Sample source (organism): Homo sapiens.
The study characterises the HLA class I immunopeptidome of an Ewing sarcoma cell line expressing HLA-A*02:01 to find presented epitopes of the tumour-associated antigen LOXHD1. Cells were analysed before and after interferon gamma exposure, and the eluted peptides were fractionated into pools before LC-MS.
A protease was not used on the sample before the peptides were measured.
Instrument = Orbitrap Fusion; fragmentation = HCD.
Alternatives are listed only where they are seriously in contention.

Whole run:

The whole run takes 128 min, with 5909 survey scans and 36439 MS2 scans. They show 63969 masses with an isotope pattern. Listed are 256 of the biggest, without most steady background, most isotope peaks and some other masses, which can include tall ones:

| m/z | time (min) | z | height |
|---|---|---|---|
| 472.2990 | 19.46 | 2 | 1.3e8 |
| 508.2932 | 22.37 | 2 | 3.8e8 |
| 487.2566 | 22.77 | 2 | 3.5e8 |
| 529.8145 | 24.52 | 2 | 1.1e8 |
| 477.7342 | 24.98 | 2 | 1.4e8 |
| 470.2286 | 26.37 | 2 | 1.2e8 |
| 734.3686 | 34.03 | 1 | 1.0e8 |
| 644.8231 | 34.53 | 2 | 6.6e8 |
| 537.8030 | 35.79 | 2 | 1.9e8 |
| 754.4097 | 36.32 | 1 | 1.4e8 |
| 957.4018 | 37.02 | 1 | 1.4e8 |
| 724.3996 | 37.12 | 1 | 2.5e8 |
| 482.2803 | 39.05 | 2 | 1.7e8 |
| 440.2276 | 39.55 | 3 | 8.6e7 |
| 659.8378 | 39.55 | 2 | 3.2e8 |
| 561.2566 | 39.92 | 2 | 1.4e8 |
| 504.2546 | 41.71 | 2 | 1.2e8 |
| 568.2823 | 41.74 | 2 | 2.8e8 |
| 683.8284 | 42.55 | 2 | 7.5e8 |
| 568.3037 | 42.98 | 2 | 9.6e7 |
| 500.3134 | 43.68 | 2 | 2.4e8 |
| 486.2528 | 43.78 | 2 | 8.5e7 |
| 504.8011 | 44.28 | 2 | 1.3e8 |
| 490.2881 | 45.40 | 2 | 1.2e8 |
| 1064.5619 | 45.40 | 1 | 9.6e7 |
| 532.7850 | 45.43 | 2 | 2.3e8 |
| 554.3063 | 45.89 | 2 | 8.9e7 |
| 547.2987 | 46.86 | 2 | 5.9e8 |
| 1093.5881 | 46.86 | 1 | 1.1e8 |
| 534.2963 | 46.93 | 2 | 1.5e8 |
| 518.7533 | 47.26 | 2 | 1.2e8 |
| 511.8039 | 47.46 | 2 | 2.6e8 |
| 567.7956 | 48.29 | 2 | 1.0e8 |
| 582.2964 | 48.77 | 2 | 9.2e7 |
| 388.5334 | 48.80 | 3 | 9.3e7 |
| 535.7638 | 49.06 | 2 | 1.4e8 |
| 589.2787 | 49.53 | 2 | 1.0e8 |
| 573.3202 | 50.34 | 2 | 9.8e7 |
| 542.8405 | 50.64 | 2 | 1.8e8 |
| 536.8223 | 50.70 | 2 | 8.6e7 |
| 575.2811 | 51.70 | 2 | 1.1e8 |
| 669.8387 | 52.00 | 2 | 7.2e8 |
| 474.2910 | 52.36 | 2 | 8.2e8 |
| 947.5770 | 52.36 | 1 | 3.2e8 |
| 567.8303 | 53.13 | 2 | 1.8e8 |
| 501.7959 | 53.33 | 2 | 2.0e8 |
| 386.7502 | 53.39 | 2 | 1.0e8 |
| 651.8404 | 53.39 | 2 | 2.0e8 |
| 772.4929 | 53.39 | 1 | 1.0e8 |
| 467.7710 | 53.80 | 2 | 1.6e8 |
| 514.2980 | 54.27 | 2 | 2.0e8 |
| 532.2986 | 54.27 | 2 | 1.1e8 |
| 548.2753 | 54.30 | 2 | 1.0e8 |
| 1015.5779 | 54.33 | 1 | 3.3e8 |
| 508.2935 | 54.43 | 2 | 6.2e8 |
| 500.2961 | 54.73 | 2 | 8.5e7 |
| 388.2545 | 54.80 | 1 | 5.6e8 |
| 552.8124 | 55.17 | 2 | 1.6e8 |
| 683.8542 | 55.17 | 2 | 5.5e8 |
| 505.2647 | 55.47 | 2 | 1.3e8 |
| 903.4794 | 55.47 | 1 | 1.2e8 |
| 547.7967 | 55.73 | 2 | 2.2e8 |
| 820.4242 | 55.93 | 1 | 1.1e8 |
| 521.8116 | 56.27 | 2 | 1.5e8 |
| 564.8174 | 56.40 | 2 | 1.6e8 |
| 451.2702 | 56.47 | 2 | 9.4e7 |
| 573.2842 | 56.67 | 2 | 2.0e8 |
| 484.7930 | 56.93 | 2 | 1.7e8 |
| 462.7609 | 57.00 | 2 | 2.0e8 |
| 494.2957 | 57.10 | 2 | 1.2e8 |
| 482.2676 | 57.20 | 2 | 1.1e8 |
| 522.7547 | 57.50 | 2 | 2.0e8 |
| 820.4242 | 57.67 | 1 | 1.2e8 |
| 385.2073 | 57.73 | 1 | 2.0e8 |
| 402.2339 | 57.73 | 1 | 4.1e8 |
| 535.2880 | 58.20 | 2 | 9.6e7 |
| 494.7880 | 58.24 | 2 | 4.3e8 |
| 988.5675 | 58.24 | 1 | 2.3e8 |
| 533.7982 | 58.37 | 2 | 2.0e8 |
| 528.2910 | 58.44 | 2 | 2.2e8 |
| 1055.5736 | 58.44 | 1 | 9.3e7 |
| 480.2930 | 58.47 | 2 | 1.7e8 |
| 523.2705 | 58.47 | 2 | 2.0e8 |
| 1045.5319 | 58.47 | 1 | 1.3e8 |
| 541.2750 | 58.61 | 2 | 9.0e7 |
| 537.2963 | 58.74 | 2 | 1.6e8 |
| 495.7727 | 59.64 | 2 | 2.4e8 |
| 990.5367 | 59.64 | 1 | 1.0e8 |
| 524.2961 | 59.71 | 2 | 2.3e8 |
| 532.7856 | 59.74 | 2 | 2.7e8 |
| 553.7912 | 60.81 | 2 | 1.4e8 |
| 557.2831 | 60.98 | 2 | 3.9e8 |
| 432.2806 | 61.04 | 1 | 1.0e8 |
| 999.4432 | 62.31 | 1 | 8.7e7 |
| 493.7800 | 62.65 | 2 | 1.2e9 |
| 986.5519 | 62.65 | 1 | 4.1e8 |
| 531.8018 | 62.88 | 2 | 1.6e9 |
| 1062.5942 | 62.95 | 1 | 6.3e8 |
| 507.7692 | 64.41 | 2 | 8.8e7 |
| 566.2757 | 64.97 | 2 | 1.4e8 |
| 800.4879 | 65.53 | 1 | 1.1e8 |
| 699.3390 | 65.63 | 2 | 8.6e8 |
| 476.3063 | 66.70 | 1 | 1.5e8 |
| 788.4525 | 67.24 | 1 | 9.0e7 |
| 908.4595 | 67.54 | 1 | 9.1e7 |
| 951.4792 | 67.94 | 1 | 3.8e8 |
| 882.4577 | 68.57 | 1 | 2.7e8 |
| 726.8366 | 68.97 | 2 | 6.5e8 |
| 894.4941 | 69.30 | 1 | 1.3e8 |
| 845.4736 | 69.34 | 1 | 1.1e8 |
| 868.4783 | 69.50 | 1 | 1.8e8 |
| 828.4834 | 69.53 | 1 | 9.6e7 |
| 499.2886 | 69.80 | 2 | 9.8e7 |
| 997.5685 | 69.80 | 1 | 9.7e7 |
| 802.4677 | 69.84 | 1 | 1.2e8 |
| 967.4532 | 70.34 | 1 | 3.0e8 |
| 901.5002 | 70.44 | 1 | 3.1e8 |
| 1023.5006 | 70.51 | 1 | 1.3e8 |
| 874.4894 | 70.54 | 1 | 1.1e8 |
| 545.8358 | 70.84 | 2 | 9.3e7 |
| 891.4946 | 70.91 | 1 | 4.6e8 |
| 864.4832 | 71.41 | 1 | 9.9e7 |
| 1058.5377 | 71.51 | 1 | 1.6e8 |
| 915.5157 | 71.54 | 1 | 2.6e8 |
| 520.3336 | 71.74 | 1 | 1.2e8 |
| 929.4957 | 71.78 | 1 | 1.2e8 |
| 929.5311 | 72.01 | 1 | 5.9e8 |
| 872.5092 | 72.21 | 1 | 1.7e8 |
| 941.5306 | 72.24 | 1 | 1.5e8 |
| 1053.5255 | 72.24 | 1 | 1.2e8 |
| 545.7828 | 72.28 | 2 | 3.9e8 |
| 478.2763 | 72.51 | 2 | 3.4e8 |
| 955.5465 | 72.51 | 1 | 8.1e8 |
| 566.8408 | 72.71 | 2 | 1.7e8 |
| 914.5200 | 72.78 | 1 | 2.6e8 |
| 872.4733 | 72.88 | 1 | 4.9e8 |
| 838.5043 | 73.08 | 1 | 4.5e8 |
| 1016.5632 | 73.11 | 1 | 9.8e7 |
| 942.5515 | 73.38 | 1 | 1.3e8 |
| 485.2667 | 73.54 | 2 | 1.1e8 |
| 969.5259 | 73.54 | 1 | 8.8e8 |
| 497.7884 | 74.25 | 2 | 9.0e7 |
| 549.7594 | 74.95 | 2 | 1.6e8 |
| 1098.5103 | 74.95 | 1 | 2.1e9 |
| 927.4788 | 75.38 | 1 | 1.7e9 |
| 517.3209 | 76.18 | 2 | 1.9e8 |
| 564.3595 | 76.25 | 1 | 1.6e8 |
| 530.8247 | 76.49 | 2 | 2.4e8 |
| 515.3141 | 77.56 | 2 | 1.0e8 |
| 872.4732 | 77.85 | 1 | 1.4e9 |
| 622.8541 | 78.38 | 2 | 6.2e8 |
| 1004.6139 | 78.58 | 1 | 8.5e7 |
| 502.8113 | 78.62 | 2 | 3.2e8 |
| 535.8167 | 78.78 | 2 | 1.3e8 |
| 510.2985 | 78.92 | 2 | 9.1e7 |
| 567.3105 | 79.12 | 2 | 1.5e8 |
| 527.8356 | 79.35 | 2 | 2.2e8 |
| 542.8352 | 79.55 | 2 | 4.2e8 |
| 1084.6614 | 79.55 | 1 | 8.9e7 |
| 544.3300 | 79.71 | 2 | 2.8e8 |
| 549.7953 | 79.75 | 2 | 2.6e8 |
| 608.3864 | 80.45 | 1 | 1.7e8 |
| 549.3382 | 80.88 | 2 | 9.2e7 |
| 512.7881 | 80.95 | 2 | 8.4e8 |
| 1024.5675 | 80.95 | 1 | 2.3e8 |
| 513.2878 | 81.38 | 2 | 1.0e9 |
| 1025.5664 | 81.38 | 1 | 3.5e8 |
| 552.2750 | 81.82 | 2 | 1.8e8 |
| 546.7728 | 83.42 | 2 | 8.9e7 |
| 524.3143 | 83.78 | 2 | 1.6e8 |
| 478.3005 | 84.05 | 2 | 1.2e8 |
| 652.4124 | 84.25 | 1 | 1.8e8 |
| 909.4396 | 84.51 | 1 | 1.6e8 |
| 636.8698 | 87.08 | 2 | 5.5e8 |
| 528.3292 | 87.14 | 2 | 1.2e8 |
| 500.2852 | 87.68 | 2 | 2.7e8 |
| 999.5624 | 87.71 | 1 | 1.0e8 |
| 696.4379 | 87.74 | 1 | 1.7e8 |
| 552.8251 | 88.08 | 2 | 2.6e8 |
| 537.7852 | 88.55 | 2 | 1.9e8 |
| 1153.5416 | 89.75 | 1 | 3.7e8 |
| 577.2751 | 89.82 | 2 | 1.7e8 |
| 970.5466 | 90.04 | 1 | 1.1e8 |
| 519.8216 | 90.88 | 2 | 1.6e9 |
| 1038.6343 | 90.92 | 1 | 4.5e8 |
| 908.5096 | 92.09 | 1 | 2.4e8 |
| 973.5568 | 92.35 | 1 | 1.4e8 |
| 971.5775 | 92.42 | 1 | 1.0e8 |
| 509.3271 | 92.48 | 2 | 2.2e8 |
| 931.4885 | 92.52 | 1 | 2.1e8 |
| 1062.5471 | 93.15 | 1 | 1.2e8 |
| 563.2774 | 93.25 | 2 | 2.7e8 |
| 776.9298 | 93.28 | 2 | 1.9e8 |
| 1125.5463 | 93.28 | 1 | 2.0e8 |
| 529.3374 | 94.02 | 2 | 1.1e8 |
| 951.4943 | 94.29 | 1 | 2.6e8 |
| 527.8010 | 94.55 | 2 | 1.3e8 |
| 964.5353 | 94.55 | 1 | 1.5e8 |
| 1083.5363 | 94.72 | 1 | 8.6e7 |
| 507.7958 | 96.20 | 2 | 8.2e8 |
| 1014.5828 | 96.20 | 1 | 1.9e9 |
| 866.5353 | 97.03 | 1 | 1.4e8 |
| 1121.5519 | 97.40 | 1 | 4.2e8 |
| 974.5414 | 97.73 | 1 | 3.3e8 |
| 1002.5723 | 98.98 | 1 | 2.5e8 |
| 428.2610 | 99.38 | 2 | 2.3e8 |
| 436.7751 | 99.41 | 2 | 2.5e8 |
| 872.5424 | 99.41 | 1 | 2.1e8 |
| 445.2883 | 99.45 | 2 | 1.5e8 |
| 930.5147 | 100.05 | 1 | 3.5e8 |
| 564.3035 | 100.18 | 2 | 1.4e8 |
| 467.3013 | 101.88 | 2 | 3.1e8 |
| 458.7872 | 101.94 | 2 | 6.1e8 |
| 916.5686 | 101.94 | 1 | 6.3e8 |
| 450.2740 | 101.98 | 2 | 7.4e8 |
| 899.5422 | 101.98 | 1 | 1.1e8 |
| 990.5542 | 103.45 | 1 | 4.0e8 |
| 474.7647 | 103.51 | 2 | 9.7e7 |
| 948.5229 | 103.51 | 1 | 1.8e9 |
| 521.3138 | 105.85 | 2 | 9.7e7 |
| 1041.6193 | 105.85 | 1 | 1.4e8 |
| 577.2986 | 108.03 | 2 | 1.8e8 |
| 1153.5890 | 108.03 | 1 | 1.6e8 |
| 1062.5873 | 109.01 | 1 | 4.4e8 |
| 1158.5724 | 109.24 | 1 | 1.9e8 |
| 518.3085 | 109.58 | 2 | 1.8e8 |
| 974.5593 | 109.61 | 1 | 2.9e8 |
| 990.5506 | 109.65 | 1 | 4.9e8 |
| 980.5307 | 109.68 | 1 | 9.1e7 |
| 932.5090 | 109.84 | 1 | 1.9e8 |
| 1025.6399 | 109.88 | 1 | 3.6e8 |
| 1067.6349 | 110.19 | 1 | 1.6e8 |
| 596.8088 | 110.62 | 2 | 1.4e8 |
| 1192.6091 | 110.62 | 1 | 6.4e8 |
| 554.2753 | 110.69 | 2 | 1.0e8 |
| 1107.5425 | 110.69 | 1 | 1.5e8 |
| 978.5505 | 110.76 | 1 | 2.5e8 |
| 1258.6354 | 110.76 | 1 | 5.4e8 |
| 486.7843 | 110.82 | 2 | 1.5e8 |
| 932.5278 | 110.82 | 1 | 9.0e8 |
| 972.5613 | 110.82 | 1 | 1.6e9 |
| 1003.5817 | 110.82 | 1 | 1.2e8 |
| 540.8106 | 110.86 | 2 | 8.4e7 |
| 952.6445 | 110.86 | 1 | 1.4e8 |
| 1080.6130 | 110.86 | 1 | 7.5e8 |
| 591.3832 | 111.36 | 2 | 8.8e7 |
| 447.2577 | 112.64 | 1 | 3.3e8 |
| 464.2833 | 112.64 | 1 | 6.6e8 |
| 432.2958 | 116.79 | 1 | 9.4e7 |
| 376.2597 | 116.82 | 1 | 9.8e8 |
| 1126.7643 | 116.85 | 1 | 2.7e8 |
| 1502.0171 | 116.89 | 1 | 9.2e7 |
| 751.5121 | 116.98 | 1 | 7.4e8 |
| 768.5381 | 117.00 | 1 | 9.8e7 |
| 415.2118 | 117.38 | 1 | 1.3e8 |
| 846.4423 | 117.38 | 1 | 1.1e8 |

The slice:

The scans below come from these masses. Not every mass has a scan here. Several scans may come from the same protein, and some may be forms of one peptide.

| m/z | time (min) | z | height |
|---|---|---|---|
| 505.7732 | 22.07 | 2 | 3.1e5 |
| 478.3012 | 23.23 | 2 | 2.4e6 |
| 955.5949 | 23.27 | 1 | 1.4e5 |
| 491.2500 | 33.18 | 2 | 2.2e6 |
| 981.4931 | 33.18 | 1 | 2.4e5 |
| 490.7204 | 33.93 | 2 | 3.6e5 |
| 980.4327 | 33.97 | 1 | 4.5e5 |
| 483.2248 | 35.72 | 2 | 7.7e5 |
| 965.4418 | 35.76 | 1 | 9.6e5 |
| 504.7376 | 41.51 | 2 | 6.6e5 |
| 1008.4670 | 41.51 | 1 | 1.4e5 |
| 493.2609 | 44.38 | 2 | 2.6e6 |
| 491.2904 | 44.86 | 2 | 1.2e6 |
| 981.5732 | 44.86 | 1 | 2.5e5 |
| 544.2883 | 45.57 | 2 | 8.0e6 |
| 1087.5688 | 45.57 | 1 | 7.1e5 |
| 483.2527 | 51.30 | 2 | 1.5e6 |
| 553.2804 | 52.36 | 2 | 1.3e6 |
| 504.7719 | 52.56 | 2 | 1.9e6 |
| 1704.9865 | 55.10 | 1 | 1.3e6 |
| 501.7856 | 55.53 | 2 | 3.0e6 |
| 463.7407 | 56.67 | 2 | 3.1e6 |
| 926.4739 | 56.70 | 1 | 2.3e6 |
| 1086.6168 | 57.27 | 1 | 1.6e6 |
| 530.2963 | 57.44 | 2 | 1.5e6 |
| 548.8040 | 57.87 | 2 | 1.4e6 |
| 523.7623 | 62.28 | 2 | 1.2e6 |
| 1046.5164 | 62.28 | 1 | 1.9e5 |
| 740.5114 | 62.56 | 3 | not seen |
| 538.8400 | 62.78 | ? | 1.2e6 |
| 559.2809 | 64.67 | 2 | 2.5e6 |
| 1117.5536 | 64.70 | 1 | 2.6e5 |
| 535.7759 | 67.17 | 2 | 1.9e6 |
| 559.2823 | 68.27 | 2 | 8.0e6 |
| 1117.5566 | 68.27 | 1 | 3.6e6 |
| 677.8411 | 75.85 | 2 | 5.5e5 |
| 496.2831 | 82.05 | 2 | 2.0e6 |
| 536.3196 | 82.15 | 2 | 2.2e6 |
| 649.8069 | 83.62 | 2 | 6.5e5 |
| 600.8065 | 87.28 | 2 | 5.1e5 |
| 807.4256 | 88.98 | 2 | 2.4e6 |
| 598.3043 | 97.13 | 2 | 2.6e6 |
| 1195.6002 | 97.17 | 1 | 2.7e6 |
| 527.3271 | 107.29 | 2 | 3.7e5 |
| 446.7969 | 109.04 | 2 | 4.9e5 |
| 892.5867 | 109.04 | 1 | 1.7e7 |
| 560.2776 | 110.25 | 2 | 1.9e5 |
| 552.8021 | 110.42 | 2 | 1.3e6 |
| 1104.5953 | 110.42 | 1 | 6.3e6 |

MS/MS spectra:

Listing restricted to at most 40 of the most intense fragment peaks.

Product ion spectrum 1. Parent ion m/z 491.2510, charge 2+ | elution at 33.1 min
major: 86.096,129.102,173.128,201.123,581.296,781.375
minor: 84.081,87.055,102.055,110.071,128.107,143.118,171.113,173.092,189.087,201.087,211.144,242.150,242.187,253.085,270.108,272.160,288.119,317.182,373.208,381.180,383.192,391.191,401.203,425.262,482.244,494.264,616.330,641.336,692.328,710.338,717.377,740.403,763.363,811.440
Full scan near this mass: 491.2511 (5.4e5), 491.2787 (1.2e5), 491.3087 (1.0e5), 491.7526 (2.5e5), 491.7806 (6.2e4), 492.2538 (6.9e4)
Call: SLAESIKSM(+15.99) [0.99]
From: N-alpha-acetyltransferase 25, NatB auxiliary subunit (NAA25, Q14CX7)
Marked peaks: 253.085 (y2), 381.180 (y3), 494.264 (y4), 581.296 (y5), 710.338 (y6), 781.375 (y7), 391.191 (y7 2+), 201.123 (b2), 272.160 (b3), 401.203 (b4), 189.087 (y2-CH4SO), 317.182 (y3-CH4SO), 692.328 (y6-H2O), 717.377 (y7-CH4SO), 763.363 (y7-H2O), 383.192 (b4-H2O), 173.128 (a2), 373.208 (a4), 482.244 (p-H2O 2+), 173.092 (internal-AE-CO), 201.087 (internal-AE), 242.187 (internal-IK), 270.108 (internal-AES-H2O), 288.119 (internal-AES), 84.081 (imm. K-NH3), 86.096 (imm. L/I), 102.055 (imm. E)

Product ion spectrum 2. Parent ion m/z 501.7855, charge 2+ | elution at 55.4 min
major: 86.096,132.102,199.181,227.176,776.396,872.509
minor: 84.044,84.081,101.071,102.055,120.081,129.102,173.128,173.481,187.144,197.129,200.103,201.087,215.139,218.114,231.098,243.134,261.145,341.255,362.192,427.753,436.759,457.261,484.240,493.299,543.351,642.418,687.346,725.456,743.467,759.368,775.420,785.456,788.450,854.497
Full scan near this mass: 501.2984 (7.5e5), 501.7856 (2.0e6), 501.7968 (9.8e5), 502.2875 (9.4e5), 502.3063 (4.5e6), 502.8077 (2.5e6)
Call: LLFKDPAQA [0.90]
From: Ras-associating and dilute domain-containing protein (RADIL, Q96JH8)
Marked peaks: 218.114 (y2), 776.396 (y7), 227.176 (b2), 785.456 (b7), 457.261 (b8 2+), 200.103 (y2-H2O), 201.087 (y2-NH3), 759.368 (y7-NH3), 199.181 (a2), 84.044 (imm. Q-NH3), 84.081 (imm. K-NH3), 86.096 (imm. L/I), 101.071 (imm. Q), 120.081 (imm. F)
Looks chimeric with: KLVTTVTEI, 2+, precursor 502.31. Ions: 132.102 (y1), 261.145 (y2), 341.255 (b3), 362.192 (y3), 543.351 (b5), 642.418 (b6), 743.467 (b7), 872.509 (b8)

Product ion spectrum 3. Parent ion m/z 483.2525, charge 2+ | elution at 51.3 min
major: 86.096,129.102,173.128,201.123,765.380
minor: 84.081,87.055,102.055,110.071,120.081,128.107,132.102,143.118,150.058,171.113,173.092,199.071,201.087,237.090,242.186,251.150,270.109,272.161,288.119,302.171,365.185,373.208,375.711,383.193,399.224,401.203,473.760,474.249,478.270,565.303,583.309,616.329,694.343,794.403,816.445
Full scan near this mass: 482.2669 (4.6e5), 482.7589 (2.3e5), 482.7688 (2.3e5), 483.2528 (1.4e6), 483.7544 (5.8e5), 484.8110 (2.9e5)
Relative to scan 1, this peptide measures about 16.00 Da lighter. Shared peaks include scan 1's b2, b3 and b4. Shifted by that mass: scan 1's y2 to 237.090, y3 to 365.185, y4 to 478.270, y5 to 565.303, y6 to 694.343.
Call: SLAESIKSM [0.99]
From: N-alpha-acetyltransferase 25, NatB auxiliary subunit (NAA25, Q14CX7)
Marked peaks: 150.058 (y1), 237.090 (y2), 365.185 (y3), 478.270 (y4), 565.303 (y5), 694.343 (y6), 765.380 (y7), 383.193 (y7 2+), 201.123 (b2), 272.161 (b3), 401.203 (b4), 816.445 (b8), 583.309 (b6-H2O), 173.128 (a2), 373.208 (a4), 474.249 (p-H2O 2+), 173.092 (internal-AE-CO), 201.087 (internal-AE), 242.186 (internal-IK), 270.109 (internal-AES-H2O), 288.119 (internal-AES), 84.081 (imm. K-NH3), 86.096 (imm. L/I), 102.055 (imm. E)

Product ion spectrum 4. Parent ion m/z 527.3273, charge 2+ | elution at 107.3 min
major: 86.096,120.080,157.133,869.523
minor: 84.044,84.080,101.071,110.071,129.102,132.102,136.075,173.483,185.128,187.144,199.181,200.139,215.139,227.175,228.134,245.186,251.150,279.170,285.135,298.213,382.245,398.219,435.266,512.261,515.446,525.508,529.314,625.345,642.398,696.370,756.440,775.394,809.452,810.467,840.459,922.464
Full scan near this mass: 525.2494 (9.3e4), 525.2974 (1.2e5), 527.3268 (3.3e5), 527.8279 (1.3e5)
Call: AIINLFHLI [0.99]
From: Transformation/transcription domain-associated protein (TRRAP, Q9Y4A5)
Marked peaks: 132.102 (y1), 245.186 (y2), 382.245 (y3), 529.314 (y4), 642.398 (y5), 756.440 (y6), 869.523 (y7), 435.266 (y7 2+), 185.128 (b2), 298.213 (b3), 227.175 (y2-H2O), 157.133 (a2), 200.139 (internal-IN-CO), 228.134 (internal-IN), 251.150 (internal-HL), 285.135 (internal-FH), 398.219 (internal-LFH), 512.261 (internal-NLFH), 86.096 (imm. L/I), 110.071 (imm. H), 120.080 (imm. F)

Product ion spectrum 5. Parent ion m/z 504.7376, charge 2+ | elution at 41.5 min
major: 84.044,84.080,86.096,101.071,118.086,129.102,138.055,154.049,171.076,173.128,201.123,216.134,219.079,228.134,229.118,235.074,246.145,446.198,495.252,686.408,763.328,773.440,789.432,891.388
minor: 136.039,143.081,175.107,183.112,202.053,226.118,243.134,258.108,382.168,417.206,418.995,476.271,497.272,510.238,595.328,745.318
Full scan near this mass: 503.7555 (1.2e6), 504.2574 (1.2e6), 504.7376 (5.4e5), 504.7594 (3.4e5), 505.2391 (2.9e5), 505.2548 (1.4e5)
Call: SIQDM(+15.99)TAQV [0.90]
From: Filamin-A (FLNA, P21333)
Marked peaks: 118.086 (y1), 246.145 (y2), 201.123 (b2), 763.328 (b7), 891.388 (b8), 228.134 (y2-H2O), 229.118 (y2-NH3), 183.112 (b2-H2O), 745.318 (b7-H2O), 173.128 (a2), 84.044 (imm. Q-NH3), 86.096 (imm. L/I), 101.071 (imm. Q)

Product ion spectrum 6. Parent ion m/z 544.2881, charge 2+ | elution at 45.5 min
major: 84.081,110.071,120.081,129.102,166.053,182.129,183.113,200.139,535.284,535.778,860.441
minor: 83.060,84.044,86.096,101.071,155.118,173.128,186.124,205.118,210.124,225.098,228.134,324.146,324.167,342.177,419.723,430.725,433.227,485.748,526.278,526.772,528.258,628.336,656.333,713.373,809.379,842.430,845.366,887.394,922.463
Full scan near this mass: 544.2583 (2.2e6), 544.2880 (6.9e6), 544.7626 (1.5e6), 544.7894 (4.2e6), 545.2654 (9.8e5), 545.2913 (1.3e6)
Call: QVFGKWHSV [0.99]
From: DNA oxidative demethylase ALKBH2 (ALKBH2, Q6NS38)
Marked peaks: 205.118 (y2), 342.177 (y3), 528.258 (y4), 713.373 (y6), 860.441 (y7), 430.725 (y7 2+), 228.134 (b2), 485.748 (b8 2+), 324.167 (y3-H2O), 842.430 (y7-H2O), 210.124 (b2-H2O), 433.227 (b7-H2O 2+), 101.071 (a1), 200.139 (a2), 535.284 (p-H2O 2+), 535.778 (p-NH3 2+), 186.124 (internal-GK), 225.098 (internal-HS), 324.146 (internal-WH), 84.044 (imm. Q-NH3), 84.081 (imm. K-NH3), 110.071 (imm. H), 120.081 (imm. F)

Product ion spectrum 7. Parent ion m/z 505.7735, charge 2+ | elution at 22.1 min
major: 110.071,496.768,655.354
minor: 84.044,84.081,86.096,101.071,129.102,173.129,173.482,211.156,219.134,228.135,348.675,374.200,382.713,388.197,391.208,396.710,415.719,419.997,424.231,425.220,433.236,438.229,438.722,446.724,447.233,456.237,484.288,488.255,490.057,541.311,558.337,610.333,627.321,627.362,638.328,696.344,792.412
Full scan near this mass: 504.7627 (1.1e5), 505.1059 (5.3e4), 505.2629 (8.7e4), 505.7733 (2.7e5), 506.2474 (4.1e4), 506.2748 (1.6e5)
Call: RVVEGNHTV [0.99]
From: Cytohesin-1 (CYTH1, Q15438)
Marked peaks: 219.134 (y2), 484.288 (b4), 541.311 (b5), 655.354 (b6), 792.412 (b7), 396.710 (b7 2+), 447.233 (b8 2+), 638.328 (b6-NH3), 388.197 (b7-NH3 2+), 438.229 (b8-H2O 2+), 438.722 (b8-NH3 2+), 627.362 (a6), 496.768 (p-H2O 2+), 84.044 (imm. E-H2O), 110.071 (imm. H)

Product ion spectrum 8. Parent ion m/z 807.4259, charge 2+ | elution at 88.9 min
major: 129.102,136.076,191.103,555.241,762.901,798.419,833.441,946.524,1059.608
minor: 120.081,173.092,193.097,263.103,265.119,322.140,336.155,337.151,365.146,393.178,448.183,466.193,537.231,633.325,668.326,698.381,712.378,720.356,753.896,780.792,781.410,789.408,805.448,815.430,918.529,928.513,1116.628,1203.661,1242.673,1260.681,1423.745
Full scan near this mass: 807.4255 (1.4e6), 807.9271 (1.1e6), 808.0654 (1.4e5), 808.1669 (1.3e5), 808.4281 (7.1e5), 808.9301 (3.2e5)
Call: KLFDESILIGSGYTA [0.99]
From: Transformation/transcription domain-associated protein (TRRAP, Q9Y4A5)
Marked peaks: 191.103 (y2), 555.241 (y6), 668.326 (y7), 781.410 (y8), 633.325 (b5), 720.356 (b6), 833.441 (b7), 946.524 (b8), 1059.608 (b9), 1116.628 (b10), 1203.661 (b11), 1260.681 (b12), 1423.745 (b13), 712.378 (b13 2+), 762.901 (b14 2+), 173.092 (y2-H2O), 336.155 (y3-H2O), 393.178 (y4-H2O), 537.231 (y6-H2O), 815.430 (b7-H2O), 928.513 (b8-H2O), 1242.673 (b12-H2O), 753.896 (b14-H2O 2+), 805.448 (a7), 918.529 (a8), 798.419 (p-H2O 2+), 263.103 (internal-FD), 265.119 (internal-YT), 322.140 (internal-GYT), 365.146 (internal-GSGY), 120.081 (imm. F), 136.076 (imm. Y)

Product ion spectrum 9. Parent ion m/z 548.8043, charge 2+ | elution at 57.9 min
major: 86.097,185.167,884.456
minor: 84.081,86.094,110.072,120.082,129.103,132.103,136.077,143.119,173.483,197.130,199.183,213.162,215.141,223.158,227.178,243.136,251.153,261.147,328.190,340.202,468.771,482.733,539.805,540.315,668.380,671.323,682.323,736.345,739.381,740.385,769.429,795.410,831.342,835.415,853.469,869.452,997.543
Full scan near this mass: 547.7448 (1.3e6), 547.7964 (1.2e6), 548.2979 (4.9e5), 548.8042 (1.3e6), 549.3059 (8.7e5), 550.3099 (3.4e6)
Call: VLDTGASIHLA [0.99]
From: Exonuclease V (EXO5, Q9H790)
Marked peaks: 340.202 (y3), 540.315 (y5), 668.380 (y7), 769.429 (y8), 884.456 (y9), 997.543 (y10), 213.162 (b2), 328.190 (b3), 185.167 (a2), 539.805 (p-H2O 2+), 223.158 (internal-IH-CO), 251.153 (internal-IH), 86.097 (imm. L/I), 110.072 (imm. H)

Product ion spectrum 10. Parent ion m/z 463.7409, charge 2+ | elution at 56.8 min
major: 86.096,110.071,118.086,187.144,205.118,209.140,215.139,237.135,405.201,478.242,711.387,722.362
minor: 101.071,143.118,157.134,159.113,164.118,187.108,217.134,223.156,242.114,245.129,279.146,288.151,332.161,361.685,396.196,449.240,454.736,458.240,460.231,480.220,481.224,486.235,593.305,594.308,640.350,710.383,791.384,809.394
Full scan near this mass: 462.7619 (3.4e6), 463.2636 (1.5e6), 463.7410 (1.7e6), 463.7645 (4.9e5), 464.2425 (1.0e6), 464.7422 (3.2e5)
Call: HVPGSPFSV [0.99]
From: Filamin-A (FLNA, P21333)
Marked peaks: 118.086 (y1), 205.118 (y2), 449.240 (y4), 237.135 (b2), 478.242 (b5), 288.151 (b6 2+), 722.362 (b7), 361.685 (b7 2+), 809.394 (b8), 405.201 (b8 2+), 187.108 (y2-H2O), 460.231 (b5-H2O), 279.146 (b6-H2O 2+), 791.384 (b8-H2O), 396.196 (b8-H2O 2+), 209.140 (a2), 454.736 (p-H2O 2+), 217.134 (internal-PF-CO), 242.114 (internal-PGS), 245.129 (internal-PF), 332.161 (internal-SPF), 486.235 (internal-PGSPF), 110.071 (imm. H)

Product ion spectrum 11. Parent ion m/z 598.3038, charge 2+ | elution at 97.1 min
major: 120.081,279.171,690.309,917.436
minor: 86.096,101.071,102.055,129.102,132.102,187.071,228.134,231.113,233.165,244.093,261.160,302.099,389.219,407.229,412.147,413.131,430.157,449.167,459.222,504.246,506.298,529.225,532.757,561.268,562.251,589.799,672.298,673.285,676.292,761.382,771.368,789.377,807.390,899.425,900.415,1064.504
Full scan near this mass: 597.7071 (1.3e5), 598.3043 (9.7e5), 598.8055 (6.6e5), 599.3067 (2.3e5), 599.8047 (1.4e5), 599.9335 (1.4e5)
Call: FLQDGEVQFL [0.99]
From: Transformation/transcription domain-associated protein (TRRAP, Q9Y4A5)
Marked peaks: 132.102 (y1), 279.171 (y2), 407.229 (y3), 506.298 (y4), 807.390 (y7), 261.160 (b2), 389.219 (b3), 504.246 (b4), 561.268 (b5), 690.309 (b6), 789.377 (b7), 917.436 (b8), 1064.504 (b9), 672.298 (b6-H2O), 673.285 (b6-NH3), 771.368 (b7-H2O), 899.425 (b8-H2O), 900.415 (b8-NH3), 233.165 (a2), 761.382 (a7), 187.071 (internal-GE), 228.134 (internal-VQ), 244.093 (internal-QD), 302.099 (internal-DGE), 430.157 (internal-QDGE), 86.096 (imm. L/I), 101.071 (imm. Q), 102.055 (imm. E), 120.081 (imm. F)

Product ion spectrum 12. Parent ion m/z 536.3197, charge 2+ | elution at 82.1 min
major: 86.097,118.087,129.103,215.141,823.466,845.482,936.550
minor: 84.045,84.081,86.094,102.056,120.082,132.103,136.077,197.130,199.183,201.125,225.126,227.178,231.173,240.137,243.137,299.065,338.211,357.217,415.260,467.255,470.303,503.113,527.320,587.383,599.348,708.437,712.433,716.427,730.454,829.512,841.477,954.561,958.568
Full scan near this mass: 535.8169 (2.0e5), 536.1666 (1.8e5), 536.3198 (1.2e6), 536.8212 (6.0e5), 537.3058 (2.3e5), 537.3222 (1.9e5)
Call: ELLEKLDLV [0.99]
From: Bromodomain and PHD finger-containing protein 3 (BRPF3, Q9ULD4)
Marked peaks: 118.087 (y1), 231.173 (y2), 587.383 (y5), 716.427 (y6), 829.512 (y7), 415.260 (y7 2+), 243.137 (b2), 841.477 (b7), 954.561 (b8), 225.126 (b2-H2O), 338.211 (b3-H2O), 467.255 (b4-H2O), 708.437 (b6-H2O), 823.466 (b7-H2O), 936.550 (b8-H2O), 102.056 (a1), 215.141 (a2), 527.320 (p-H2O 2+), 199.183 (internal-LL-CO), 227.178 (internal-LL), 357.217 (internal-KLD), 470.303 (internal-KLDL), 84.045 (imm. E-H2O), 84.081 (imm. K-NH3), 86.097 (imm. L/I)

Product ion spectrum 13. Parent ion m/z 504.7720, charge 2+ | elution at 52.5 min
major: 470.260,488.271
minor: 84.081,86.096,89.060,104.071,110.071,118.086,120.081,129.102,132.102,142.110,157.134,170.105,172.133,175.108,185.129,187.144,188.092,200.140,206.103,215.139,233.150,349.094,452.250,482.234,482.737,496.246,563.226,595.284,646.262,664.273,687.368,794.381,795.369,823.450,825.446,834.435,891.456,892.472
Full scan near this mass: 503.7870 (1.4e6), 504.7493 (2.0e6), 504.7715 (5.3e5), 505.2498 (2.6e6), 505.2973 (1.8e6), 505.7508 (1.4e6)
Call: KLNTETFGV [0.90]
From: Protein LSM14 homolog B (LSM14B, Q9BX40)
Marked peaks: 118.086 (y1), 175.108 (y2), 687.368 (b6), 834.435 (b7), 891.456 (b8), 84.081 (imm. K-NH3), 86.096 (imm. L/I), 120.081 (imm. F)

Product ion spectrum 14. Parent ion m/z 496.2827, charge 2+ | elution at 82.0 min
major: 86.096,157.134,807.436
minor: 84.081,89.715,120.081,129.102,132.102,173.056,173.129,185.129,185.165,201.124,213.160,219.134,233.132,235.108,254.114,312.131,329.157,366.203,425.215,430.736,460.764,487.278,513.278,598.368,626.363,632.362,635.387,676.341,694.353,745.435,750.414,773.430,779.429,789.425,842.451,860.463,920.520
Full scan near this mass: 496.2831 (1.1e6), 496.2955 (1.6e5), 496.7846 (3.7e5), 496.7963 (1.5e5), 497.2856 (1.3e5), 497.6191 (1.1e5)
Call: ALGDRIFSL [0.99]
From: Integrin alpha-11 (ITGA11, Q9UKX5)
Marked peaks: 132.102 (y1), 219.134 (y2), 366.203 (y3), 635.387 (y5), 750.414 (y6), 807.436 (y7), 920.520 (y8), 460.764 (y8 2+), 185.129 (b2), 513.278 (b5), 626.363 (b6), 773.430 (b7), 860.463 (b8), 430.736 (b8 2+), 201.124 (y2-H2O), 789.425 (y7-H2O), 842.451 (b8-H2O), 157.134 (a2), 598.368 (a6), 745.435 (a7), 487.278 (p-H2O 2+), 173.056 (internal-GD), 235.108 (internal-FS), 329.157 (internal-GDR), 86.096 (imm. L/I), 120.081 (imm. F)

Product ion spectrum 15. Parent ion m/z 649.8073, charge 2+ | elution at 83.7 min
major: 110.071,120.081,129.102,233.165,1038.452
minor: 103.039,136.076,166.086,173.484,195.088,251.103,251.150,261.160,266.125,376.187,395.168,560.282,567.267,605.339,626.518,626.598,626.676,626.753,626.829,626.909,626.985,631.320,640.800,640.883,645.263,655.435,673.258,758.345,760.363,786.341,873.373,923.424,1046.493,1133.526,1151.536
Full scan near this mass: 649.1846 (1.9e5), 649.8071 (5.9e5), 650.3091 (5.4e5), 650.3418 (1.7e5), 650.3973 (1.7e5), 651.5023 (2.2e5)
Call: FLDYEAGHLSF [0.98]
From: E3 ubiquitin-protein ligase TRIM11 (TRIM11, Q96F44)
Marked peaks: 166.086 (y1), 560.282 (y5), 631.320 (y6), 760.363 (y7), 923.424 (y8), 1038.452 (y9), 1151.536 (y10), 261.160 (b2), 376.187 (b3), 1046.493 (b9), 1133.526 (b10), 567.267 (b10 2+), 233.165 (a2), 640.800 (p-H2O 2+), 195.088 (internal-GH), 251.150 (internal-HL), 266.125 (internal-AGH), 395.168 (internal-EAGH), 110.071 (imm. H), 120.081 (imm. F), 136.076 (imm. Y)

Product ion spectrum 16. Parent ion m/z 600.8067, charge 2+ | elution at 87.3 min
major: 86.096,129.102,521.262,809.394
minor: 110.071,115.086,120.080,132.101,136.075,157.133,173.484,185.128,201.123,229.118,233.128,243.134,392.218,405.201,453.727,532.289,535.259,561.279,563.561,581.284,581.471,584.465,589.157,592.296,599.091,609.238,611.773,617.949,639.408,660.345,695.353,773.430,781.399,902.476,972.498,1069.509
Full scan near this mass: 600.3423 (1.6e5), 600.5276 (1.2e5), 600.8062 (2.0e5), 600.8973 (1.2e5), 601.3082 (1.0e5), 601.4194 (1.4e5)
Call: DLFRYNPYL [0.99]
From: Nibrin (NBN, O60934)
Marked peaks: 132.101 (y1), 392.218 (y3), 972.498 (y7), 229.118 (b2), 532.289 (b4), 695.353 (b5), 809.394 (b6), 405.201 (b6 2+), 453.727 (b7 2+), 1069.509 (b8), 535.259 (b8 2+), 201.123 (a2), 781.399 (a6), 592.296 (p-NH3 2+), 581.284 (internal-FRYN), 86.096 (imm. L/I), 120.080 (imm. F), 136.075 (imm. Y)

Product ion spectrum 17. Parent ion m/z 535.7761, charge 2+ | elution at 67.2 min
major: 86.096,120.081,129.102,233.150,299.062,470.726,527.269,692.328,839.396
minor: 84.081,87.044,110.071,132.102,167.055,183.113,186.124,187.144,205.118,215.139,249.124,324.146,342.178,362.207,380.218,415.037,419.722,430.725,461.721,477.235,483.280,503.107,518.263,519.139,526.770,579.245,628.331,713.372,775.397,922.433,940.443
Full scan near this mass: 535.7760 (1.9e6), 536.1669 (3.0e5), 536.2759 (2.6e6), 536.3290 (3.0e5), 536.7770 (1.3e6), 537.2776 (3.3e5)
Against scan 6, the neutral mass is about 17.02 Da lighter. Recurring here: scan 6's y2, y3, y6 and y7 2+. Shifted by that mass, divided by the ion's charge: scan 6's b8 2+ to 477.235.
Call: (-17.03)-QVFGKWHSV [0.99]
From: DNA oxidative demethylase ALKBH2 (ALKBH2, Q6NS38)
Marked peaks: 205.118 (y2), 342.178 (y3), 713.372 (y6), 430.725 (y7 2+), 477.235 (b8 2+), 183.113 (a2), 526.770 (p-H2O 2+), 84.081 (imm. K-NH3), 110.071 (imm. H), 120.081 (imm. F)

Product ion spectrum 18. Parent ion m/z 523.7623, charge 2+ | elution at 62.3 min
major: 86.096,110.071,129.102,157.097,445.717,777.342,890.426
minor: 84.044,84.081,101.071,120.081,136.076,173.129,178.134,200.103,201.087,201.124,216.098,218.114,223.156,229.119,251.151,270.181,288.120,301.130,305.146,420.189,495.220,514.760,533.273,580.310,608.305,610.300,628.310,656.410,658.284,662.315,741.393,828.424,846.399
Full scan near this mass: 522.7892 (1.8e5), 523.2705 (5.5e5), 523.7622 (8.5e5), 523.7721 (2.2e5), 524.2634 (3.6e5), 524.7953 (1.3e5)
Call: GVIDELHYT [0.99]
From: Exonuclease V (EXO5, Q9H790)
Marked peaks: 420.189 (y3), 533.273 (y4), 662.315 (y5), 777.342 (y6), 890.426 (y7), 445.717 (y7 2+), 157.097 (b2), 270.181 (b3), 129.102 (a2), 514.760 (p-H2O 2+), 201.124 (internal-ID-CO), 229.119 (internal-ID), 301.130 (internal-HY), 495.220 (internal-DELH), 84.044 (imm. E-H2O), 86.096 (imm. L/I), 110.071 (imm. H), 136.076 (imm. Y)
Looks chimeric with: HLFETISQA, 2+, precursor 523.27. Ions: 218.114 (y2), 251.151 (b2), 305.146 (y3), 628.310 (b5), 741.393 (b6), 828.424 (b7)

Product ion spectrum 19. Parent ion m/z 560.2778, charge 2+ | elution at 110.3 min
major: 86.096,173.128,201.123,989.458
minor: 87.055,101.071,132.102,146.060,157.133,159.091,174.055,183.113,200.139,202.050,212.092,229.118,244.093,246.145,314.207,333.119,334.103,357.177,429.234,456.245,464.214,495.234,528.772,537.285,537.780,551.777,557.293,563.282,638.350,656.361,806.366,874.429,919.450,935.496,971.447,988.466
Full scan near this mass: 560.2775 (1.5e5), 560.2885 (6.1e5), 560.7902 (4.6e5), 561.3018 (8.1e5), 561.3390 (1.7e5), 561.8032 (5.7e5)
Call: unidentified

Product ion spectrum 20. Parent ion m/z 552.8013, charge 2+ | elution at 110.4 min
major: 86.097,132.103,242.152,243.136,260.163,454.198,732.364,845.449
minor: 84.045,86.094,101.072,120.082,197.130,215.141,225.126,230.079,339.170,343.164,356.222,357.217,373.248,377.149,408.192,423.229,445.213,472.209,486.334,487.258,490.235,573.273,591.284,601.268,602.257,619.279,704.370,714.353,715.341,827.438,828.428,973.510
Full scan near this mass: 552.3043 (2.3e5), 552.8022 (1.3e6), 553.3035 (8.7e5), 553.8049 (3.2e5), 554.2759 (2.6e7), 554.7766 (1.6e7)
Call: ELNDFIIQL [0.99]
From: Pre-mRNA-splicing regulator WTAP (WTAP, Q15007)
Marked peaks: 132.103 (y1), 260.163 (y2), 373.248 (y3), 486.334 (y4), 243.136 (b2), 472.209 (b4), 619.279 (b5), 732.364 (b6), 845.449 (b7), 973.510 (b8), 242.152 (y2-H2O), 356.222 (y3-NH3), 225.126 (b2-H2O), 339.170 (b3-H2O), 454.198 (b4-H2O), 601.268 (b5-H2O), 602.257 (b5-NH3), 714.353 (b6-H2O), 715.341 (b6-NH3), 827.438 (b7-H2O), 828.428 (b7-NH3), 215.141 (a2), 591.284 (a5), 704.370 (a6), 230.079 (internal-ND), 343.164 (internal-LND), 377.149 (internal-NDF), 490.235 (internal-LNDF), 84.045 (imm. E-H2O), 86.097 (imm. L/I), 101.072 (imm. Q), 120.082 (imm. F)

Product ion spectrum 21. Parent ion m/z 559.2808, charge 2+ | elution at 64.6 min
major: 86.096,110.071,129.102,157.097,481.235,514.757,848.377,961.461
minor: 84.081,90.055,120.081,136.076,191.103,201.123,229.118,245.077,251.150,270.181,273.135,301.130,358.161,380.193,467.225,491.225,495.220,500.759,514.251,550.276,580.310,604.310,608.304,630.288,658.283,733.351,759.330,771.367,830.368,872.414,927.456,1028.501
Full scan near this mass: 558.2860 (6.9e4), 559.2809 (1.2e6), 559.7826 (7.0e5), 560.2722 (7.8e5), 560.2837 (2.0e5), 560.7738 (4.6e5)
Compared with scan 18, the neutral mass is about 71.04 Da heavier. Shared peaks include scan 18's b2 and b3. Moved by the same mass: that scan's y3 to 491.225 (y4 here), y4 to 604.310 (y5 here), y5 to 733.351 (y6 here), y6 to 848.377 (y7 here), y7 to 961.461 (y8 here).
Call: GVIDELHYTA [0.99]
From: Exonuclease V (EXO5, Q9H790)
Marked peaks: 90.055 (y1), 191.103 (y2), 491.225 (y4), 604.310 (y5), 733.351 (y6), 848.377 (y7), 961.461 (y8), 481.235 (y8 2+), 157.097 (b2), 270.181 (b3), 514.251 (b5), 927.456 (b8), 1028.501 (b9), 514.757 (b9 2+), 830.368 (y7-H2O), 129.102 (a2), 550.276 (p-H2O 2+), 201.123 (internal-ID-CO), 229.118 (internal-ID), 245.077 (internal-DE), 251.150 (internal-LH), 273.135 (internal-HY-CO), 301.130 (internal-HY), 358.161 (internal-IDE), 380.193 (internal-ELH), 495.220 (internal-DELH), 86.096 (imm. L/I), 110.071 (imm. H), 136.076 (imm. Y)

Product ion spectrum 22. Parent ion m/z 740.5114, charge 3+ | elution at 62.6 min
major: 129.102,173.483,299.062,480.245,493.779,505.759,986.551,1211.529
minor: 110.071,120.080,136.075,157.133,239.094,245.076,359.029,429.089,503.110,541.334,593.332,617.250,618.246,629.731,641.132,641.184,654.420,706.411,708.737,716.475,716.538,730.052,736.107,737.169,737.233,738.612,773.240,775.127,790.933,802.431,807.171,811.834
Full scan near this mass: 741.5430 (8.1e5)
Call: no peptide assigned

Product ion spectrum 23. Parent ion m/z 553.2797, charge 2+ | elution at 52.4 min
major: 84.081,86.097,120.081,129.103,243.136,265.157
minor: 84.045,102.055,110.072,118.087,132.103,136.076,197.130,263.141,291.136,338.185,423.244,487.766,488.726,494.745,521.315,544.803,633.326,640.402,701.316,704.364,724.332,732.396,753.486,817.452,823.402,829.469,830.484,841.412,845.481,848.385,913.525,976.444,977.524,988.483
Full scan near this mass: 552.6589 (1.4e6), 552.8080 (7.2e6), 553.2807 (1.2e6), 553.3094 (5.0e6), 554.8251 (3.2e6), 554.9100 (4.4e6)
Call: SLHETSSVFV [0.90]
From: Filamin-A (FLNA, P21333)
Marked peaks: 118.087 (y1), 265.157 (y2), 338.185 (b3), 841.412 (b8), 988.483 (b9), 494.745 (b9 2+), 724.332 (b7-H2O), 823.402 (b8-H2O), 84.045 (imm. E-H2O), 86.097 (imm. L/I), 102.055 (imm. E), 110.072 (imm. H), 120.081 (imm. F)

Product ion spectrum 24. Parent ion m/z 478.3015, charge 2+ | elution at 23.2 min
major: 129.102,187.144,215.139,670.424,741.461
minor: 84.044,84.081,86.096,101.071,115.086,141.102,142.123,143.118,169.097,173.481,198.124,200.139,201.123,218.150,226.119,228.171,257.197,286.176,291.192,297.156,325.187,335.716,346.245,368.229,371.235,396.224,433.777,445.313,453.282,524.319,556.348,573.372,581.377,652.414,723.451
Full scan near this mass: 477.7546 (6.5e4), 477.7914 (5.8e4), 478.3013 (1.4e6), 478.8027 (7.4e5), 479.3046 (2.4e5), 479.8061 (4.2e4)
Call: TLAPQVKKA [0.99]
From: Exonuclease V (EXO5, Q9H790)
Marked peaks: 218.150 (y2), 346.245 (y3), 445.313 (y4), 573.372 (y5), 670.424 (y6), 335.716 (y6 2+), 741.461 (y7), 371.235 (y7 2+), 215.139 (b2), 286.176 (b3), 433.777 (b8 2+), 200.139 (y2-H2O), 201.123 (y2-NH3), 556.348 (y5-NH3), 187.144 (a2), 141.102 (internal-AP-CO), 169.097 (internal-AP), 198.124 (internal-PQ-CO), 226.119 (internal-PQ), 228.171 (internal-VK), 257.197 (internal-KK), 297.156 (internal-APQ), 325.187 (internal-PQV), 396.224 (internal-APQV), 453.282 (internal-PQVK), 581.377 (internal-PQVKK), 84.044 (imm. Q-NH3), 84.081 (imm. K-NH3), 86.096 (imm. L/I), 101.071 (imm. Q)

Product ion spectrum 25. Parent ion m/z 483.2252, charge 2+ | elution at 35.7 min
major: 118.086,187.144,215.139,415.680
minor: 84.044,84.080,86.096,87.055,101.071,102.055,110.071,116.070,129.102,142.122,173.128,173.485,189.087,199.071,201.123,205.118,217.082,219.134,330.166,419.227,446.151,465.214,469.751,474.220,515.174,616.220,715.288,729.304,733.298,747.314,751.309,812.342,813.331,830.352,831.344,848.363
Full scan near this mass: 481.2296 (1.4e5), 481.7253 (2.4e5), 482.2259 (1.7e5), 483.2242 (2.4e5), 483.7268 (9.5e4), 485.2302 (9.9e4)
Call: TIDTDNSTV [0.90]; else TLENSSDTV [0.10]
Different peptides fit this precursor.
From: Protein LSM14 homolog B (LSM14B, Q9BX40)
Marked peaks (first sequence): 118.086 (y1), 219.134 (y2), 751.309 (y7), 215.139 (b2), 330.166 (b3), 747.314 (b7), 848.363 (b8), 201.123 (y2-H2O), 733.298 (y7-H2O), 729.304 (b7-H2O), 830.352 (b8-H2O), 187.144 (a2), 474.220 (p-H2O 2+), 189.087 (internal-ST), 199.071 (internal-DT-H2O), 217.082 (internal-DT), 446.151 (internal-DTDN), 86.096 (imm. L/I), 87.055 (imm. N)

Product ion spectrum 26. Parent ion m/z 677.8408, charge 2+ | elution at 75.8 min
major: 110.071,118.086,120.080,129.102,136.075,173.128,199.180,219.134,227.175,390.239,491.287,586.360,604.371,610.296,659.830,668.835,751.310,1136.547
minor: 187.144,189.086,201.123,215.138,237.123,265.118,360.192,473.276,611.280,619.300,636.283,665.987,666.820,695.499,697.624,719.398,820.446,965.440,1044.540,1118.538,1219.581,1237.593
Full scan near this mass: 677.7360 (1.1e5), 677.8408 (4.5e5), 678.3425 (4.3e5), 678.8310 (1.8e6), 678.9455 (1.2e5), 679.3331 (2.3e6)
Compared with scan 25, this peptide measures about 389.23 Da heavier. The peaks in common include that scan's y1, y2 and y7. Moved by the same mass: that scan's b2 to 604.371 (b5 here), b3 to 719.398 (b6 here), b7 to 1136.547 (b10 here), b8 to 1237.593 (b11 here).
Call: ILYTIDTDNSTV [0.99]
From: Protein LSM14 homolog B (LSM14B, Q9BX40)
Marked peaks: 118.086 (y1), 219.134 (y2), 636.283 (y6), 751.310 (y7), 965.440 (y9), 227.175 (b2), 390.239 (b3), 491.287 (b4), 604.371 (b5), 719.398 (b6), 820.446 (b7), 1136.547 (b10), 1237.593 (b11), 201.123 (y2-H2O), 473.276 (b4-H2O), 586.360 (b5-H2O), 1118.538 (b10-H2O), 1219.581 (b11-H2O), 199.180 (a2), 668.835 (p-H2O 2+), 187.144 (internal-TI-CO), 189.086 (internal-ST), 215.138 (internal-TI), 237.123 (internal-YT-CO), 265.118 (internal-YT), 136.075 (imm. Y)

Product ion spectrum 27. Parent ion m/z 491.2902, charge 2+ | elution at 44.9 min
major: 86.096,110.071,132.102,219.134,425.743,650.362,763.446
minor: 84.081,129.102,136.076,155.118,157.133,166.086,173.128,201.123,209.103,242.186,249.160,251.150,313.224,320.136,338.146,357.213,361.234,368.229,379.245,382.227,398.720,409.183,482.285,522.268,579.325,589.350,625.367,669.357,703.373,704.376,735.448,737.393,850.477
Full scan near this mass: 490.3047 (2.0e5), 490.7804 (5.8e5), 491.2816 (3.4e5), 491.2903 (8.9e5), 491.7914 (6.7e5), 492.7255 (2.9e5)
Call: KLHAEAISL [0.98]
From: Vacuolar protein sorting-associated protein 11 homolog (VPS11, Q9H270)
Marked peaks: 132.102 (y1), 219.134 (y2), 242.186 (b2), 379.245 (b3), 579.325 (b5), 650.362 (b6), 763.446 (b7), 382.227 (b7 2+), 850.477 (b8), 425.743 (b8 2+), 201.123 (y2-H2O), 361.234 (b3-H2O), 735.448 (a7), 482.285 (p-H2O 2+), 209.103 (internal-HA), 251.150 (internal-LH), 320.136 (internal-HAE-H2O), 338.146 (internal-HAE), 409.183 (internal-HAEA), 84.081 (imm. K-NH3), 86.096 (imm. L/I), 110.071 (imm. H)
Looks chimeric with: KIAPNTPQL, 2+, precursor 491.29. Ions: 313.224 (b3), 357.213 (y3), 625.367 (b6), 669.357 (y6)

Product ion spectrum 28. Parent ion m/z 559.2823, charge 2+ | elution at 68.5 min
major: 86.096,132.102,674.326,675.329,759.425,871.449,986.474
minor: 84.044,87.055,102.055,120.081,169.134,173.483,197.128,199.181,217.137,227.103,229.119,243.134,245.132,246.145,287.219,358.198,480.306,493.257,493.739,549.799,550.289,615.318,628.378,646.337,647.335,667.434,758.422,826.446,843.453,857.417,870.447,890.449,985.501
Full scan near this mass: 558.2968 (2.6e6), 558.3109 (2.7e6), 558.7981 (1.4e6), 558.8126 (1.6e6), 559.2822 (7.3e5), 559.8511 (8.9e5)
Call: MLIQENQEL [0.99]
From: Pre-mRNA-splicing regulator WTAP (WTAP, Q15007)
Marked peaks: 132.102 (y1), 245.132 (b2), 615.318 (b5), 857.417 (b7), 243.134 (y2-H2O), 217.137 (a2), 84.044 (imm. E-H2O), 86.096 (imm. L/I), 87.055 (imm. N), 102.055 (imm. E)

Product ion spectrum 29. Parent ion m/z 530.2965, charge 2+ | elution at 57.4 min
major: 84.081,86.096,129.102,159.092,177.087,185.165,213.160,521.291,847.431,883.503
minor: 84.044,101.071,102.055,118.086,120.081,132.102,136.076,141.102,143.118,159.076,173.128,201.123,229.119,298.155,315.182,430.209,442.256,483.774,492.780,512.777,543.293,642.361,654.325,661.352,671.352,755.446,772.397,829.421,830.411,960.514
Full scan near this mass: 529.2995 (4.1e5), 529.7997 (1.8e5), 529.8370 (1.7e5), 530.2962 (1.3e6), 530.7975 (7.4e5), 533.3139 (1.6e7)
Call: VLWKDIQTG [0.98]
From: Metal-response element-binding transcription factor 2 (MTF2, Q9Y483)
Marked peaks: 177.087 (y2), 661.352 (y6), 847.431 (y7), 960.514 (y8), 213.160 (b2), 642.361 (b5), 755.446 (b6), 883.503 (b7), 442.256 (b7 2+), 492.780 (b8 2+), 159.076 (y2-H2O), 829.421 (y7-H2O), 830.411 (y7-NH3), 483.774 (b8-H2O 2+), 185.165 (a2), 521.291 (p-H2O 2+), 201.123 (internal-DI-CO), 229.119 (internal-DI), 315.182 (internal-WK), 430.209 (internal-WKD), 543.293 (internal-LWKD), 84.044 (imm. Q-NH3), 84.081 (imm. K-NH3), 86.096 (imm. L/I), 101.071 (imm. Q), 159.092 (imm. W)

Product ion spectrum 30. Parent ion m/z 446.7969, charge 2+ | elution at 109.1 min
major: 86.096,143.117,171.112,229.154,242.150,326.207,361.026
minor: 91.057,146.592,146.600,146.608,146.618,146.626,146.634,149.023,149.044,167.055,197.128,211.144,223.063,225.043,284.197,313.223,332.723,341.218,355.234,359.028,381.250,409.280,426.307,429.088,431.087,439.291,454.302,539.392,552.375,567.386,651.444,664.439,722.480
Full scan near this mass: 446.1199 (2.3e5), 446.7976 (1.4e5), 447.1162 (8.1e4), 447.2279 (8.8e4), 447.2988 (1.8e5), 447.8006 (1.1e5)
Call: GLAVILPPL [0.98]
From: NADH dehydrogenase [ubiquinone] 1 alpha subcomplex subunit 3 (NDUFA3, O95167)
Marked peaks: 229.154 (y2), 326.207 (y3), 439.291 (y4), 552.375 (y5), 651.444 (y6), 722.480 (y7), 171.112 (b2), 242.150 (b3), 341.218 (b4), 454.302 (b5), 567.386 (b6), 664.439 (b7), 211.144 (y2-H2O), 143.117 (a2), 313.223 (a4), 426.307 (a5), 539.392 (a6), 284.197 (internal-LAV), 86.096 (imm. L/I)

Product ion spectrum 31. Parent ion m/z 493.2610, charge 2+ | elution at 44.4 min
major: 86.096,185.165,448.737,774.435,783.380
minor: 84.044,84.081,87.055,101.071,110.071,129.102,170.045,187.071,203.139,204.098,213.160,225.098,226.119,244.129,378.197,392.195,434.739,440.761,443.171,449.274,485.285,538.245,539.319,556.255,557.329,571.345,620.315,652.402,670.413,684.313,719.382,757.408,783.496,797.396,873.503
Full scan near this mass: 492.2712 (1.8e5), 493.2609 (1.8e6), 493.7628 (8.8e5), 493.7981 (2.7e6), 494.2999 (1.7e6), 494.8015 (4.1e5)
Call: AM(+15.99)HSLQVLA [0.99]
From: Transformation/transcription domain-associated protein (TRRAP, Q9Y4A5)
Marked peaks: 203.139 (y2), 443.171 (b4), 556.255 (b5), 684.313 (b6), 783.380 (b7), 392.195 (b7 2+), 448.737 (b8 2+), 538.245 (b5-H2O), 620.315 (b6-CH4SO), 719.382 (b7-CH4SO), 225.098 (internal-HS), 84.044 (imm. Q-NH3), 86.096 (imm. L/I), 101.071 (imm. Q), 110.071 (imm. H)
Looks chimeric with: IVDKTIINA, 2+, precursor 493.80. Ions: 204.098 (y2), 213.160 (b2), 557.329 (b5), 670.413 (b6), 774.435 (y7), 783.496 (b7), 873.503 (y8)

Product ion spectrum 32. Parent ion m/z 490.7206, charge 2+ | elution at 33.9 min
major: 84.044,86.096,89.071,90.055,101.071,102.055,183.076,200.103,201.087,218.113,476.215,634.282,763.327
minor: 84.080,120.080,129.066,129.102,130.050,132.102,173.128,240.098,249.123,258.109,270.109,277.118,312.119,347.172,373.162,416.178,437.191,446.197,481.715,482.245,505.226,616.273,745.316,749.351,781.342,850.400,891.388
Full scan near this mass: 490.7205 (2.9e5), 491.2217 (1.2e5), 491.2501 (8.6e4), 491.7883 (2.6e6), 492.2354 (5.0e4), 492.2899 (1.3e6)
Call: AQFEGTEQA [0.99]
From: Death-inducer obliterator 1 (DIDO1, Q9BTC0)
Marked peaks: 90.055 (y1), 218.113 (y2), 505.226 (y5), 781.342 (y7), 200.103 (b2), 347.172 (b3), 476.215 (b4), 634.282 (b6), 763.327 (b7), 891.388 (b8), 201.087 (y2-NH3), 183.076 (b2-NH3), 616.273 (b6-H2O), 745.316 (b7-H2O), 481.715 (p-H2O 2+), 240.098 (internal-EQ-H2O), 249.123 (internal-FE-CO), 258.109 (internal-EQ), 277.118 (internal-FE), 416.178 (internal-GTEQ), 84.044 (imm. E-H2O), 101.071 (imm. Q), 102.055 (imm. E), 120.080 (imm. F)

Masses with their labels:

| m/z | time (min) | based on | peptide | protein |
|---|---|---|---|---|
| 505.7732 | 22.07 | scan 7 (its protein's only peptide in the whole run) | RVVEGNHTV | CYTH1 (rests on one peptide) |
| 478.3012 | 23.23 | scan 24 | TLAPQVKKA | EXO5 |
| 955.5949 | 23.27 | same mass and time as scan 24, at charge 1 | TLAPQVKKA | EXO5 |
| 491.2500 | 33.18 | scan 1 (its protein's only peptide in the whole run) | SLAESIKSM(+15.99) | NAA25 (rests on one peptide) |
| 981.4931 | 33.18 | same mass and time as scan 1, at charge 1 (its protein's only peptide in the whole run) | SLAESIKSM(+15.99) | NAA25 (rests on one peptide) |
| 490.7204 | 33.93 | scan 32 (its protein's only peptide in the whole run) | AQFEGTEQA | DIDO1 (rests on one peptide) |
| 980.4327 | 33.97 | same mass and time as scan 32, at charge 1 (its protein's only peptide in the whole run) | AQFEGTEQA | DIDO1 (rests on one peptide) |
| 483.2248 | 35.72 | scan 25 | TIDTDNSTV | LSM14B |
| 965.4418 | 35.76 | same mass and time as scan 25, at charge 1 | TIDTDNSTV | LSM14B |
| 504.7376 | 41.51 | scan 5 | SIQDM(+15.99)TAQV | FLNA |
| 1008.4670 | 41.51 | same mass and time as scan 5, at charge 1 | SIQDM(+15.99)TAQV | FLNA |
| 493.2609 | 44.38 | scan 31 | AM(+15.99)HSLQVLA | TRRAP |
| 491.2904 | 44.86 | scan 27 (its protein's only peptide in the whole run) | KLHAEAISL | VPS11 (rests on one peptide) |
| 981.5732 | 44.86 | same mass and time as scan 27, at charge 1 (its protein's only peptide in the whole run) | KLHAEAISL | VPS11 (rests on one peptide) |
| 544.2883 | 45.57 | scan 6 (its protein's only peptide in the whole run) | QVFGKWHSV | ALKBH2 (rests on one peptide) |
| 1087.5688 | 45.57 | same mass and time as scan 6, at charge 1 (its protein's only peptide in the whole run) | QVFGKWHSV | ALKBH2 (rests on one peptide) |
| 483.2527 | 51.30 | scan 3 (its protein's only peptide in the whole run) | SLAESIKSM | NAA25 (rests on one peptide) |
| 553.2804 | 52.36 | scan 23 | SLHETSSVFV | FLNA |
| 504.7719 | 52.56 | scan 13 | KLNTETFGV | LSM14B |
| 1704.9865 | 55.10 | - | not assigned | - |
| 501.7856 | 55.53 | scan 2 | LLFKDPAQA | RADIL |
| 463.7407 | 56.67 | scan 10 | HVPGSPFSV | FLNA |
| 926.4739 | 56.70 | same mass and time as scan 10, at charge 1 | HVPGSPFSV | FLNA |
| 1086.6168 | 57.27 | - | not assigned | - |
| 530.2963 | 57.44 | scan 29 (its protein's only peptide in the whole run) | VLWKDIQTG | MTF2 (rests on one peptide) |
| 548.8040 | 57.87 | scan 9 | VLDTGASIHLA | EXO5 |
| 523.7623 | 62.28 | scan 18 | GVIDELHYT | EXO5 |
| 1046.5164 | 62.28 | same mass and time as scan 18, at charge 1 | GVIDELHYT | EXO5 |
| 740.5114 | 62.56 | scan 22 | not assigned | - |
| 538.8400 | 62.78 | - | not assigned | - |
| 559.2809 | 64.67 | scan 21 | GVIDELHYTA | EXO5 |
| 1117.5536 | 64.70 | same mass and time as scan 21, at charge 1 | GVIDELHYTA | EXO5 |
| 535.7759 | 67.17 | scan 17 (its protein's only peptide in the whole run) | (-17.03)-QVFGKWHSV | ALKBH2 (rests on one peptide) |
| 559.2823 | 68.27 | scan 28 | MLIQENQEL | WTAP |
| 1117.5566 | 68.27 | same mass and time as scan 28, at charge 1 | MLIQENQEL | WTAP |
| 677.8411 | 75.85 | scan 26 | ILYTIDTDNSTV | LSM14B |
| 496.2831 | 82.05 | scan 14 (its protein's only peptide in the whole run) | ALGDRIFSL | ITGA11 (rests on one peptide) |
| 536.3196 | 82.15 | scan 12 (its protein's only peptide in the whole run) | ELLEKLDLV | BRPF3 (rests on one peptide) |
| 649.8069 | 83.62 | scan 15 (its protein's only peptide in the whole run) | FLDYEAGHLSF | TRIM11 (rests on one peptide) |
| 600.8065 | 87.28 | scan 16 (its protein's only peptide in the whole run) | DLFRYNPYL | NBN (rests on one peptide) |
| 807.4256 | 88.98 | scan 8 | KLFDESILIGSGYTA | TRRAP |
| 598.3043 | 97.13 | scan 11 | FLQDGEVQFL | TRRAP |
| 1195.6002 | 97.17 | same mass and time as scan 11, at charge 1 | FLQDGEVQFL | TRRAP |
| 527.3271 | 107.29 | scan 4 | AIINLFHLI | TRRAP |
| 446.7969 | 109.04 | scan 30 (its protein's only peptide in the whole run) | GLAVILPPL | NDUFA3 (rests on one peptide) |
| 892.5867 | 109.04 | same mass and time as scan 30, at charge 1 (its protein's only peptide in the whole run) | GLAVILPPL | NDUFA3 (rests on one peptide) |
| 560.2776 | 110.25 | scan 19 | not assigned | - |
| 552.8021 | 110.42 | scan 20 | ELNDFIIQL | WTAP |
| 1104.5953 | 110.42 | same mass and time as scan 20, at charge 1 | ELNDFIIQL | WTAP |

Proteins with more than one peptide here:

- Scans 4, 8, 11 and 31: 4 peptides of Transformation/transcription domain-associated protein (TRRAP, Q9Y4A5). These scans cover residues 72-81, 353-367, 1260-1268 and 1516-1524 of its 3859 residues.
- Scans 5, 10 and 23: 3 peptides of Filamin-A (FLNA, P21333). These scans cover residues 2124-2132, 2170-2178 and 2526-2535 of its 2647 residues.
- Scans 9, 18, 21 and 24: 4 peptides of Exonuclease V (EXO5, Q9H790). These scans cover residues 113-123, 179-188 and 364-372 of its 373 residues.
- Scans 13, 25 and 26: 3 peptides of Protein LSM14 homolog B (LSM14B, Q9BX40). These scans cover residues 27-38 and 340-348 of its 385 residues.
- Scans 20 and 28: 2 peptides of Pre-mRNA-splicing regulator WTAP (WTAP, Q15007). These scans cover residues 163-171 and 203-211 of its 396 residues.